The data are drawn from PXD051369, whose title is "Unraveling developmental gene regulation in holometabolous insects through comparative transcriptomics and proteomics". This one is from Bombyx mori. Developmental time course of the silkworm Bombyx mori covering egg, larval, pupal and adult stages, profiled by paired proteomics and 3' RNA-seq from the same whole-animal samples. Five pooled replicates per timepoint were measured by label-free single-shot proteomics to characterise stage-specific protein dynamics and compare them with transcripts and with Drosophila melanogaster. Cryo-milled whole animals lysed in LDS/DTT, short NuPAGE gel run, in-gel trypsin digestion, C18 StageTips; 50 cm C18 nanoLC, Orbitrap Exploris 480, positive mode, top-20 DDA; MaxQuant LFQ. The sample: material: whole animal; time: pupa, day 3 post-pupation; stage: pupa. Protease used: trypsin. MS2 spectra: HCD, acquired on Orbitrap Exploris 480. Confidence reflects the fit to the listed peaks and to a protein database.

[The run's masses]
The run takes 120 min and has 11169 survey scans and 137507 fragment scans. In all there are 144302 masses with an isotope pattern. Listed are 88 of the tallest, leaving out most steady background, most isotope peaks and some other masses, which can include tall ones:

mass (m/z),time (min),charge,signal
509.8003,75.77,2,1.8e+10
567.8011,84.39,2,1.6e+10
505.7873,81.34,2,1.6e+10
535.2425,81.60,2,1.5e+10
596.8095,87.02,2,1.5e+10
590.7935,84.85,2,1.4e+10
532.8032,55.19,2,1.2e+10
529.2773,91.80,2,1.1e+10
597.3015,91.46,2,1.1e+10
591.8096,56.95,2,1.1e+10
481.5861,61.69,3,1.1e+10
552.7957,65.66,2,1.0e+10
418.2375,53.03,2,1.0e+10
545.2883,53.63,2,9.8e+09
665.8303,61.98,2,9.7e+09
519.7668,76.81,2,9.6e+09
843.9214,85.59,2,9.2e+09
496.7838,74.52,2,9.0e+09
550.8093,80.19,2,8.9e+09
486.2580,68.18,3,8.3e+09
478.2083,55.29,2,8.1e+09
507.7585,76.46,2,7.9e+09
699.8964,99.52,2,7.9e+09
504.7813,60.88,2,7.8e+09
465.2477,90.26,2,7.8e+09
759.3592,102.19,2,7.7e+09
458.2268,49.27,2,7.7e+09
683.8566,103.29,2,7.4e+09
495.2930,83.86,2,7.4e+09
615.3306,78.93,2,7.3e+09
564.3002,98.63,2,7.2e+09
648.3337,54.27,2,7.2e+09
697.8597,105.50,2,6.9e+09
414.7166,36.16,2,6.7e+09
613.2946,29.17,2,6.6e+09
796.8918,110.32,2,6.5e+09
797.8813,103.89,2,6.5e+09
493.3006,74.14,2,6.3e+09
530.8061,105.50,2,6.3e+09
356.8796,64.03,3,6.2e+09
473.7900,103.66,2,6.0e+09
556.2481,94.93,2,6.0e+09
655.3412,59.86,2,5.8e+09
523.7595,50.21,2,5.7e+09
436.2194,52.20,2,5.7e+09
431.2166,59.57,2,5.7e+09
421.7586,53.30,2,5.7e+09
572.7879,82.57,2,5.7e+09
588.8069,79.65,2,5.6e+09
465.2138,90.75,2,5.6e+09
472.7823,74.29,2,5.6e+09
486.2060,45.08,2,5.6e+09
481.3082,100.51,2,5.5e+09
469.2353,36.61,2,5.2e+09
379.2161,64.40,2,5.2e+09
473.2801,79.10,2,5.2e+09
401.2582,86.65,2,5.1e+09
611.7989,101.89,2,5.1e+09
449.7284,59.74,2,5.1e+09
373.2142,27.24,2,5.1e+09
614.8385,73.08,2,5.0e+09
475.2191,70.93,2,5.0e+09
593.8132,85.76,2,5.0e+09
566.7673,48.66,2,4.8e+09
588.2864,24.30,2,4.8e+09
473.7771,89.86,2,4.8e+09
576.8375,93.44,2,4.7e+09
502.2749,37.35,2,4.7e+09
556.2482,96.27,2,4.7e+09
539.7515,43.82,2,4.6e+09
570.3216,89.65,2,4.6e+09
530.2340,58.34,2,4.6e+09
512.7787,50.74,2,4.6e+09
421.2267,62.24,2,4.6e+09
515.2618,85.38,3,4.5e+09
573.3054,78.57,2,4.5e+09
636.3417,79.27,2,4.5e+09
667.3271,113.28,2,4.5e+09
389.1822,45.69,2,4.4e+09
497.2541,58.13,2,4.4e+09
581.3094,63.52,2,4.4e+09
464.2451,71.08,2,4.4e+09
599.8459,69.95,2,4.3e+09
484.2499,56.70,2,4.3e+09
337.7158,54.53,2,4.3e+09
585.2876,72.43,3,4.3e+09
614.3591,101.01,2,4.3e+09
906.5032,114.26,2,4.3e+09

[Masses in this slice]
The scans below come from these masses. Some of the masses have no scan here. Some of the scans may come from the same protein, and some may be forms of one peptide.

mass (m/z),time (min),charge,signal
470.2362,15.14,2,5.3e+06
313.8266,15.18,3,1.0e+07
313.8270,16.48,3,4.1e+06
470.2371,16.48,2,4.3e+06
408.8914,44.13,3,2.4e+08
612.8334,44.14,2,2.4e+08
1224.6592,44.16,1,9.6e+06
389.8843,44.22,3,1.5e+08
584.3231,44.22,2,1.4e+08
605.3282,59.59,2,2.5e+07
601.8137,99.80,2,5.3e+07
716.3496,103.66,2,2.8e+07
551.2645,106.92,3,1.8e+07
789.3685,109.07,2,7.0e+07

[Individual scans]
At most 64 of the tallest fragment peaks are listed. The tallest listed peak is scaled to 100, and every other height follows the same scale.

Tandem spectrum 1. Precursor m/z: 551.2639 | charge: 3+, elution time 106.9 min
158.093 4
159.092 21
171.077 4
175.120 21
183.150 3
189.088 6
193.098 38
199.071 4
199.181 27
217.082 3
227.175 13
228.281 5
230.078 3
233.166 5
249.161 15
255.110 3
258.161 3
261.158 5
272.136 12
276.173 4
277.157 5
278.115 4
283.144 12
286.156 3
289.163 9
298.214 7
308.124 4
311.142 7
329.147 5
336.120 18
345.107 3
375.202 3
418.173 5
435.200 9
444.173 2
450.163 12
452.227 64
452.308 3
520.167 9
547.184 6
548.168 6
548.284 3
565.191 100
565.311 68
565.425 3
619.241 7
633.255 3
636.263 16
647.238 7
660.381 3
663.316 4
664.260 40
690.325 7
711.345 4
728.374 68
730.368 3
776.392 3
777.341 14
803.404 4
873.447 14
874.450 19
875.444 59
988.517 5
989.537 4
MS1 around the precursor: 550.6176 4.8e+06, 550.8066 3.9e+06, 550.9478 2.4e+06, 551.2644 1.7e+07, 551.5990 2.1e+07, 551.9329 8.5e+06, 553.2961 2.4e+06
Leading candidate: [Carbamidomethyl]-YDNDVLFYIYNR, leaning, 65%; alternatively YD[Carbamidomethyl]NDVLFYIYNR, doubtful, 10%
From: Low molecular mass lipoprotein 3 (LP3, Q00802) (or a close relative), if the peptide is right
Assigned peaks under the best match: 158.09 (y1-NH3), 175.12 (y1), 193.10 (a1), 230.08 (internal DN), 249.16 (internal YI-CO), 272.14 (y2-NH3), 277.16 (internal YI), 278.12 (internal YN), 283.14 (internal FY-CO), 289.16 (y2), 308.12 (a2), 311.14 (internal FY), 329.15 (internal NDV), 336.12 (b2), 345.11 (internal DND), 435.20 (y3-NH3), 444.17 (internal DNDV), 450.16 (b3), 452.23 (y3), 547.18 (b4-H2O), 548.17 (b4-NH3), 548.28 (y4-NH3), 565.19 (b4), 565.31 (y4), 636.26 (a5), 647.24 (b5-NH3), 664.26 (b5), 711.35 (y5-NH3), 728.37 (y5), 777.34 (b6), 875.44 (y6)

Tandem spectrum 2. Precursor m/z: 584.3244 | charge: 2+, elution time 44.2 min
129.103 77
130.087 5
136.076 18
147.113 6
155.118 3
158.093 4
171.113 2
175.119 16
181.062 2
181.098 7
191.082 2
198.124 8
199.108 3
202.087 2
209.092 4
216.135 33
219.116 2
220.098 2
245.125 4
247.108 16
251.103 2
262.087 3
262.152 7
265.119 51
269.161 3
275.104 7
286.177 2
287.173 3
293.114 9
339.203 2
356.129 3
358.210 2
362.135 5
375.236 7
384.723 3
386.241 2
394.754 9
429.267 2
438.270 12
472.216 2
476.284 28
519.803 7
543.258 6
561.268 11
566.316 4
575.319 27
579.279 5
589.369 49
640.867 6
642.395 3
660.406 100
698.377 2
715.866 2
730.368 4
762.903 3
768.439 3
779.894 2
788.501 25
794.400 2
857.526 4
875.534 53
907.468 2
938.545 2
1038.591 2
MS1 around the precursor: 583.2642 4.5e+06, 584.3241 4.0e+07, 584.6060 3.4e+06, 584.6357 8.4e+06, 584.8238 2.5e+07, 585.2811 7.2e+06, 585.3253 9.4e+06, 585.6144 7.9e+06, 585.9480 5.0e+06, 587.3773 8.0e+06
Leading candidate: EYSKALTLSR, confident, 99%
From: Low molecular mass lipoprotein 3 (LP3, Q00802) (or a close relative)
Assigned peaks: 136.08 (imm. Y), 158.09 (y1-NH3), 175.12 (y1), 198.12 (internal SK-H2O), 216.14 (internal SK), 245.13 (y2-NH3), 251.10 (internal YS), 262.15 (y2), 265.12 (a2), 269.16 (internal SKA-H2O), 275.10 (b2-H2O), 286.18 (internal ALT), 287.17 (internal SKA), 293.11 (b2), 358.21 (y3-NH3), 362.14 (b3-H2O), 375.24 (y3), 386.24 (y7-NH3^2), 394.75 (y7^2), 429.27 (y8-H2O^2), 438.27 (y8^2), 476.28 (y4), 519.80 (y9^2), 561.27 (b5-H2O), 575.32 (precursor-H2O^2), 579.28 (b5), 589.37 (y5), 642.40 (y6-H2O), 660.41 (y6), 788.50 (y7), 857.53 (y8-H2O), 875.53 (y8), 1038.59 (y9)

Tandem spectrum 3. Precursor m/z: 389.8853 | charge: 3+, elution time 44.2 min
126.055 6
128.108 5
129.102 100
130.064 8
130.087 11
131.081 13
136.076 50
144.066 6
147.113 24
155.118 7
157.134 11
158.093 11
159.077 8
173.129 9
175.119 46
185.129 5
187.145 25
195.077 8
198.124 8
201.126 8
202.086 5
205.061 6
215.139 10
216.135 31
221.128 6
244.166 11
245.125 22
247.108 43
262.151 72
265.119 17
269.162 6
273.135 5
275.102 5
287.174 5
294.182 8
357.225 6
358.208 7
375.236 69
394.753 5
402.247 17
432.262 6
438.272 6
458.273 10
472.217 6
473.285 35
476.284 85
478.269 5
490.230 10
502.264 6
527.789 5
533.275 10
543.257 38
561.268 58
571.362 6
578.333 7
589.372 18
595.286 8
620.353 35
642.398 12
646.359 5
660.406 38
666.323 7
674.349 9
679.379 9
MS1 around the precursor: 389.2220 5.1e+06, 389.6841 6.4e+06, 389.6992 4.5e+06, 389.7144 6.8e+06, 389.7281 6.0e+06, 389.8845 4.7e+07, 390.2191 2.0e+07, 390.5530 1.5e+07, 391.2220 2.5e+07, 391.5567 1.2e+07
The same neutral mass as scan 2, in a different charge state and at about the same time. Shared peaks include scan 2's y1, y2, y3, y4, y5, y6, y7^2 and y8^2.
Leading candidate: EYSKALTLSR, confident, 99%
From: Low molecular mass lipoprotein 3 (LP3, Q00802) (or a close relative)
Assigned peaks: 136.08 (imm. Y), 157.13 (internal AL-CO), 158.09 (y1-NH3), 175.12 (y1), 185.13 (internal AL), 187.15 (internal LT-CO), 198.12 (internal SK-H2O), 215.14 (internal LT), 216.14 (internal SK), 245.13 (y2-NH3), 262.15 (y2), 265.12 (a2), 269.16 (internal SKA-H2O), 275.10 (b2-H2O), 287.17 (internal SKA), 357.23 (y3-H2O), 358.21 (y3-NH3), 375.24 (y3), 394.75 (y7^2), 438.27 (y8^2), 458.27 (y4-H2O), 476.28 (y4), 490.23 (b4-H2O), 561.27 (b5-H2O), 571.36 (y5-H2O), 589.37 (y5), 642.40 (y6-H2O), 660.41 (y6), 674.35 (b6-H2O)

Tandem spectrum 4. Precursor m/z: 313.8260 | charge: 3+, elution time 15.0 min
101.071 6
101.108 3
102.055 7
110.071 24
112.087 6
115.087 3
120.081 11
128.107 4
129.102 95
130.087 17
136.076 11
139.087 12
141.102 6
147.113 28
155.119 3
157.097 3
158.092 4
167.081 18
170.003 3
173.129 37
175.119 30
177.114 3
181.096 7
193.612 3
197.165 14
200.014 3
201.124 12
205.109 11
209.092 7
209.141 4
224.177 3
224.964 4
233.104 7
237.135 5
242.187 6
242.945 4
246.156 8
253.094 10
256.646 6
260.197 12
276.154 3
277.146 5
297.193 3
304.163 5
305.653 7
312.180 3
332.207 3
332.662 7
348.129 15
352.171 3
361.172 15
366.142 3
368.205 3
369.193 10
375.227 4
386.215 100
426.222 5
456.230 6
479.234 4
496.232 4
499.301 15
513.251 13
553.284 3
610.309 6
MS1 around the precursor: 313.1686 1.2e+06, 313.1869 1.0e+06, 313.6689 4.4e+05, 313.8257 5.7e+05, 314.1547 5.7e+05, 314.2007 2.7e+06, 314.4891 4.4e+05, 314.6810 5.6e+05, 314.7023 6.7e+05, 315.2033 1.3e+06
Leading candidate: TVEPSGH[Carbamidomethyl]R, leaning, 70%
From: Low molecular mass lipoprotein 3 (LP3, Q00802) (or a close relative), if the peptide is right
Assigned peaks: 102.06 (imm. E), 110.07 (imm. H), 112.09 (imm. R-NH3), 158.09 (y1-NH3), 173.13 (a2), 175.12 (y1), 201.12 (b2), 305.65 (y5^2), 352.17 (y2-NH3), 361.17 (y6-H2O^2), 369.19 (y2), 426.22 (y3), 496.23 (b5-H2O), 513.25 (y4), 610.31 (y5)

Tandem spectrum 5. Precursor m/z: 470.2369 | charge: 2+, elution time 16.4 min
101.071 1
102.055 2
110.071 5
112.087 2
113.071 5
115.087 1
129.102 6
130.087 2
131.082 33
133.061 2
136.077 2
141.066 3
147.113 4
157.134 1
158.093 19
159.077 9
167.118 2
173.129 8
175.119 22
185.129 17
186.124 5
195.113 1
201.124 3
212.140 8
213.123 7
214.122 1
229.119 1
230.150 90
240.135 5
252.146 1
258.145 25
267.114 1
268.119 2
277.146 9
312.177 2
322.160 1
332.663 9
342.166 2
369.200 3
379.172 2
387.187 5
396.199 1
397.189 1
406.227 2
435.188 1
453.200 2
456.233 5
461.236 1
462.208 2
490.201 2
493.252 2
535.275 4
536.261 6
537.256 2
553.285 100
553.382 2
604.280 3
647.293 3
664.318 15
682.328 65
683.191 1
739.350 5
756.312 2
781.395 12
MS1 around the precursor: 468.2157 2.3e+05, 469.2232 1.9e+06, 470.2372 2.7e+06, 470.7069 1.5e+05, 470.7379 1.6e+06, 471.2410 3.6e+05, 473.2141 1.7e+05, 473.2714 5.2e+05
Leading candidate: [Carbamidomethyl]-TVEPSGHR, fairly confident, 85%
From: Low molecular mass lipoprotein 3 (LP3, Q00802) (or a close relative)
Assigned peaks: 102.06 (imm. E), 110.07 (imm. H), 112.09 (imm. R-NH3), 131.08 (a1), 158.09 (y1-NH3), 159.08 (b1), 175.12 (y1), 201.12 (internal VE-CO), 229.12 (internal VE), 230.15 (a2), 240.14 (b2-H2O), 258.15 (b2), 277.15 (y5^2), 312.18 (y2), 332.66 (y6-H2O^2), 369.20 (y3), 379.17 (internal PSGH), 387.19 (b3), 456.23 (y4), 461.24 (precursor-H2O^2), 535.28 (y5-H2O), 536.26 (y5-NH3), 553.29 (y5), 664.32 (y6-H2O), 682.33 (y6), 781.40 (y7)

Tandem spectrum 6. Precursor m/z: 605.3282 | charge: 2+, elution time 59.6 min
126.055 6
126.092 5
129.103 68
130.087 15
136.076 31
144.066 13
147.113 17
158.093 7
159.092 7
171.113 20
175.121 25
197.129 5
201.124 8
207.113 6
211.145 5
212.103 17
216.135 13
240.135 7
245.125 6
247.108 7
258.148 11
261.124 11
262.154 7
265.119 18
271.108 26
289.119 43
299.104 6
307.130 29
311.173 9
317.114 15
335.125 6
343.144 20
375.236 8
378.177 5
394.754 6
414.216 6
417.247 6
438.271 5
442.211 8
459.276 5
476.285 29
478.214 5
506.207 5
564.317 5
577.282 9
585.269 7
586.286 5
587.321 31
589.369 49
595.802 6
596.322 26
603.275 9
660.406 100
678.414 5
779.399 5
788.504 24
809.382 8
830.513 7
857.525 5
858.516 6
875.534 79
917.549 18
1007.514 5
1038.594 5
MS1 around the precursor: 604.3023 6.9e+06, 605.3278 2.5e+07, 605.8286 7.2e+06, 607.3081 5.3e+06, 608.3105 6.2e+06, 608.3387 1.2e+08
Leading candidate: none found

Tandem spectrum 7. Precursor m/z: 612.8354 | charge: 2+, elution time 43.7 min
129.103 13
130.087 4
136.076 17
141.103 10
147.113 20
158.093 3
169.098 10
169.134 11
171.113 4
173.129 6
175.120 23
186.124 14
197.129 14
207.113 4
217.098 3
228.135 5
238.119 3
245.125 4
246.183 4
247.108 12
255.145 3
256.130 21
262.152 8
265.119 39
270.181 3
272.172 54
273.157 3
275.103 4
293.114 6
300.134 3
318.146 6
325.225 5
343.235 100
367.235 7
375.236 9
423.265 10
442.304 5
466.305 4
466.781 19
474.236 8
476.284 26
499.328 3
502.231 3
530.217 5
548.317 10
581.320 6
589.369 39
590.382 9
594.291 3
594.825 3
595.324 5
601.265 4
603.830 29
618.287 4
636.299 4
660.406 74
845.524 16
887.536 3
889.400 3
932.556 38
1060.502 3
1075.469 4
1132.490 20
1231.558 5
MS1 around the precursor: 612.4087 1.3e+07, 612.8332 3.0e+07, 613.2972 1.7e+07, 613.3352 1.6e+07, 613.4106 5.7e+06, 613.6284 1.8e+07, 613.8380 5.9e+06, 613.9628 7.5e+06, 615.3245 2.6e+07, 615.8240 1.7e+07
Compared with scan 2, the neutral mass is about 57.02 Da heavier. Shared peaks include that scan's b2, y1, y2, y3, y4, y5 and y6. Moved by the same mass, divided by the ion's charge: that scan's b5 to 636.30, y7 to 845.52, y7^2 to 423.27, y8 to 932.56, y8^2 to 466.78.
Leading candidate: EYSK[Carbamidomethyl]ALTLSR, fairly confident, 90%
From: Low molecular mass lipoprotein 3 (LP3, Q00802) (or a close relative)
Assigned peaks: 136.08 (imm. Y), 158.09 (y1-NH3), 175.12 (y1), 245.13 (y2-NH3), 255.15 (internal SK[Carbamidomethyl]-H2O), 262.15 (y2), 265.12 (a2), 273.16 (internal SK[Carbamidomethyl]), 275.10 (b2-H2O), 293.11 (b2), 375.24 (y3), 423.27 (y7^2), 466.78 (y8^2), 476.28 (y4), 548.32 (y9^2), 589.37 (y5), 603.83 (precursor-H2O^2), 618.29 (b5-H2O), 636.30 (b5), 660.41 (y6), 845.52 (y7), 932.56 (y8)

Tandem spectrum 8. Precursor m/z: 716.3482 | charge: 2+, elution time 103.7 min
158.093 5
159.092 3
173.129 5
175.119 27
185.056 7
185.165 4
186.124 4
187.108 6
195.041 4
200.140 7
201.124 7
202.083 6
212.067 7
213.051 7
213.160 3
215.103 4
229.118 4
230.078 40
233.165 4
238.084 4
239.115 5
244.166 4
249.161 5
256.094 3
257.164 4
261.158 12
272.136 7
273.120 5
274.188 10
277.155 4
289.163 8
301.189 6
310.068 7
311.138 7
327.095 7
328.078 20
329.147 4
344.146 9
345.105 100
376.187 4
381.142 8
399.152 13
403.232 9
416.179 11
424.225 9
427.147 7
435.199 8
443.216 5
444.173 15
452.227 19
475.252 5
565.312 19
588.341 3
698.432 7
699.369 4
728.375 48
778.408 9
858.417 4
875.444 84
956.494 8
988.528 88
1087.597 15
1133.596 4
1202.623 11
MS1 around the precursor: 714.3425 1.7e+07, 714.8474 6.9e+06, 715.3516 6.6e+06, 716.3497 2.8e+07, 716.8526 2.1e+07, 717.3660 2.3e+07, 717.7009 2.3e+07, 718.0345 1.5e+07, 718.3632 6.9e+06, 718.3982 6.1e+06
Leading candidate: DNDVLFYIYNR, confident, 99%
From: Low molecular mass lipoprotein 3 (LP3, Q00802) (or a close relative)
Assigned peaks: 158.09 (y1-NH3), 175.12 (y1), 185.17 (internal VL-CO), 187.11 (internal DV-CO), 202.08 (a2), 212.07 (b2-H2O), 213.05 (b2-NH3), 213.16 (internal VL), 215.10 (internal DV), 230.08 (b2), 233.17 (internal LF-CO), 249.16 (internal YI-CO), 261.16 (internal LF), 272.14 (y2-NH3), 277.16 (internal YI), 289.16 (y2), 311.14 (internal FY), 327.10 (b3-H2O), 328.08 (b3-NH3), 329.15 (internal NDV), 345.11 (b3), 416.18 (a4), 424.23 (internal LFY), 427.15 (b4-NH3), 435.20 (y3-NH3), 444.17 (b4), 452.23 (y3), 565.31 (y4), 728.38 (y5), 858.42 (y6-NH3), 875.44 (y6), 988.53 (y7), 1087.60 (y8), 1202.62 (y9)

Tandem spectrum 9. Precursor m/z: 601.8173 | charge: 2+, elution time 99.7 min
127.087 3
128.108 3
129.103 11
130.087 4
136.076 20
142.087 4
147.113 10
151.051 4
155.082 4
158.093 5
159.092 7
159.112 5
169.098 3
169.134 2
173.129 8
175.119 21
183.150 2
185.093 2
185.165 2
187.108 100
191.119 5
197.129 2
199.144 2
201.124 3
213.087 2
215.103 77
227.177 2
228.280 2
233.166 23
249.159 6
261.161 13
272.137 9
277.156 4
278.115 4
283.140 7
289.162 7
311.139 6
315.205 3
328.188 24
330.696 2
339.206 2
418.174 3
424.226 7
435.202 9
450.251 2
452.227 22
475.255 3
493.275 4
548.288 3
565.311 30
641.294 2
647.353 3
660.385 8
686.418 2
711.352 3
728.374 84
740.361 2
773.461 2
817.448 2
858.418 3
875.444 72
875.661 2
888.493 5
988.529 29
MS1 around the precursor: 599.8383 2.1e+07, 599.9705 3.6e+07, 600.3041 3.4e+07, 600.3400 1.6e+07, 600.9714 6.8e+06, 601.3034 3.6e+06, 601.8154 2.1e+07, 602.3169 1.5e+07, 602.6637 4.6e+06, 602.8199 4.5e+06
Relative to scan 8, this peptide measures about 229.06 Da lighter. Shared peaks include scan 8's y1, y2, y3, y4, y5, y6 and y7.
Leading candidate: DVLFYIYNR, confident, 99%
From: Low molecular mass lipoprotein 3 (LP3, Q00802) (or a close relative)
Assigned peaks: 136.08 (imm. Y), 158.09 (y1-NH3), 175.12 (y1), 187.11 (a2), 215.10 (b2), 233.17 (internal LF-CO), 249.16 (internal YI-CO), 261.16 (internal LF), 272.14 (y2-NH3), 277.16 (internal YI), 278.12 (internal YN), 289.16 (y2), 311.14 (internal FY), 328.19 (b3), 424.23 (internal LFY), 435.20 (y3-NH3), 452.23 (y3), 475.26 (b4), 548.29 (y4-NH3), 565.31 (y4), 711.35 (y5-NH3), 728.37 (y5), 858.42 (y6-NH3), 875.44 (y6), 988.53 (y7)

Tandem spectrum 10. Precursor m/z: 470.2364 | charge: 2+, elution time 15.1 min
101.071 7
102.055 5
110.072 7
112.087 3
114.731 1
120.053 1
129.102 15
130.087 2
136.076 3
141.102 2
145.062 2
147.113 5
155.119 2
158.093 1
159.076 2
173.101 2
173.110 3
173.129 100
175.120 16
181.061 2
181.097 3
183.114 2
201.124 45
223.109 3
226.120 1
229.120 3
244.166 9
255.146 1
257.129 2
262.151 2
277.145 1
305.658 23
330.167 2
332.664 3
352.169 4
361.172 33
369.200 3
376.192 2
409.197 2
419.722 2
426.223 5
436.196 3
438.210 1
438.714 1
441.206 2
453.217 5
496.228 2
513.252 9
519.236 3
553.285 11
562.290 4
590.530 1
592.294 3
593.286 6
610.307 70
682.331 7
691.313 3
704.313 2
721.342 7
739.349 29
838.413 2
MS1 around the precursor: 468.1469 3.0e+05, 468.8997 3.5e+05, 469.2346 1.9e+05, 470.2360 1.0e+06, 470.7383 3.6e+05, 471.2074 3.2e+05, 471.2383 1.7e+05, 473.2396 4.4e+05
Leading candidate: TVEPSGH[Carbamidomethyl]R, fairly confident, 90%
From: Low molecular mass lipoprotein 3 (LP3, Q00802) (or a close relative)
Assigned peaks: 102.06 (imm. E), 110.07 (imm. H), 112.09 (imm. R-NH3), 145.06 (internal SG), 158.09 (y1-NH3), 173.13 (a2), 175.12 (y1), 183.11 (b2-H2O), 201.12 (b2), 229.12 (internal VE), 257.13 (y4^2), 305.66 (y5^2), 330.17 (b3), 352.17 (y2-NH3), 361.17 (y6-H2O^2), 369.20 (y2), 409.20 (y3-NH3), 426.22 (y3), 436.20 (internal PSGH[Carbamidomethyl]), 496.23 (y4-NH3), 513.25 (y4), 592.29 (y5-H2O), 593.29 (y5-NH3), 610.31 (y5), 721.34 (y6-H2O), 739.35 (y6), 838.41 (y7)

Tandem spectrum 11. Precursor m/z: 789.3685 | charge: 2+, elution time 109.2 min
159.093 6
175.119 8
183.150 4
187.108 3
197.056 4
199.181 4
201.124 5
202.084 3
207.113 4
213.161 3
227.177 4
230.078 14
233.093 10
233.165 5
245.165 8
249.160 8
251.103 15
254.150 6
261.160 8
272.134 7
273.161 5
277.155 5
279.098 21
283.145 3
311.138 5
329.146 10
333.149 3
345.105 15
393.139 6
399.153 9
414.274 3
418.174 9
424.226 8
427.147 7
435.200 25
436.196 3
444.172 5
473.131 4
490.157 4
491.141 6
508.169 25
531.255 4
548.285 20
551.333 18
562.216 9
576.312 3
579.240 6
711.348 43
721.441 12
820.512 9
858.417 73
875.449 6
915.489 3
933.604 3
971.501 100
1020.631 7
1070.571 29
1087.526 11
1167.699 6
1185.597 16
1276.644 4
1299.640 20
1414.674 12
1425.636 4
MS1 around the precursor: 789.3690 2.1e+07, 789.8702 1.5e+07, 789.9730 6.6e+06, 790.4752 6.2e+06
Relative to scan 8, the neutral mass is about 146.04 Da heavier. Recurring here: scan 8's y1. Moved by the same mass: scan 8's y2 to 435.20 (y3 here), y4 to 711.35 (y5 here).
Leading candidate: YDNDVLFYIYN[Ammonia-loss]R, leaning, 75%
From: Low molecular mass lipoprotein 3 (LP3, Q00802) (or a close relative), if the peptide is right
Assigned peaks: 175.12 (y1), 202.08 (internal DN-CO), 213.16 (internal VL), 230.08 (internal DN), 233.17 (internal LF-CO), 249.16 (internal YI-CO), 251.10 (a2), 261.16 (internal LF), 272.13 (y2), 277.16 (internal YI), 279.10 (b2), 283.15 (internal FY-CO), 311.14 (internal FY), 329.15 (internal NDV), 345.11 (internal DND), 393.14 (b3), 418.17 (y3-NH3), 424.23 (internal LFY), 435.20 (y3), 444.17 (internal DNDV), 490.16 (b4-H2O), 491.14 (b4-NH3), 508.17 (b4), 531.26 (y4-NH3), 548.29 (y4), 711.35 (y5), 858.42 (y6), 971.50 (y7), 1070.57 (y8), 1185.60 (y9), 1299.64 (y10), 1414.67 (y11)

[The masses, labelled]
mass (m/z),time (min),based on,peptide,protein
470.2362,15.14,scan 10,TVEPSGH[Carbamidomethyl]R,LP3 (or a close relative)
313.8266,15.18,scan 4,TVEPSGH[Carbamidomethyl]R (uncertain),"LP3 (or a close relative), if the peptide is right"
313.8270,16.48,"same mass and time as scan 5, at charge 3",[Carbamidomethyl]-TVEPSGHR,LP3 (or a close relative)
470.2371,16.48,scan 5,[Carbamidomethyl]-TVEPSGHR,LP3 (or a close relative)
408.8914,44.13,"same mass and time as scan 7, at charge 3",EYSK[Carbamidomethyl]ALTLSR,LP3 (or a close relative)
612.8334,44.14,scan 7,EYSK[Carbamidomethyl]ALTLSR,LP3 (or a close relative)
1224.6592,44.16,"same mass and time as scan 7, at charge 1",EYSK[Carbamidomethyl]ALTLSR,LP3 (or a close relative)
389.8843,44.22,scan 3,EYSKALTLSR,LP3 (or a close relative)
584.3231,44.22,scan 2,EYSKALTLSR,LP3 (or a close relative)
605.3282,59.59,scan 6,unknown,-
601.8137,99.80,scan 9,DVLFYIYNR,LP3 (or a close relative)
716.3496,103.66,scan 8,DNDVLFYIYNR,LP3 (or a close relative)
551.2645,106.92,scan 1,[Carbamidomethyl]-YDNDVLFYIYNR (uncertain),"LP3 (or a close relative), if the peptide is right"
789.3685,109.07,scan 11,YDNDVLFYIYN[Ammonia-loss]R (uncertain),"LP3 (or a close relative), if the peptide is right"

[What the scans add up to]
- Scans 2, 3, 5, 7, 8, 9 and 10: 4 peptides of Low molecular mass lipoprotein 3 (LP3, Q00802). These scans cover residues 205-233 of its 256 residues. Each could also come from a close relative. Scans 1, 4 and 11 may belong here too.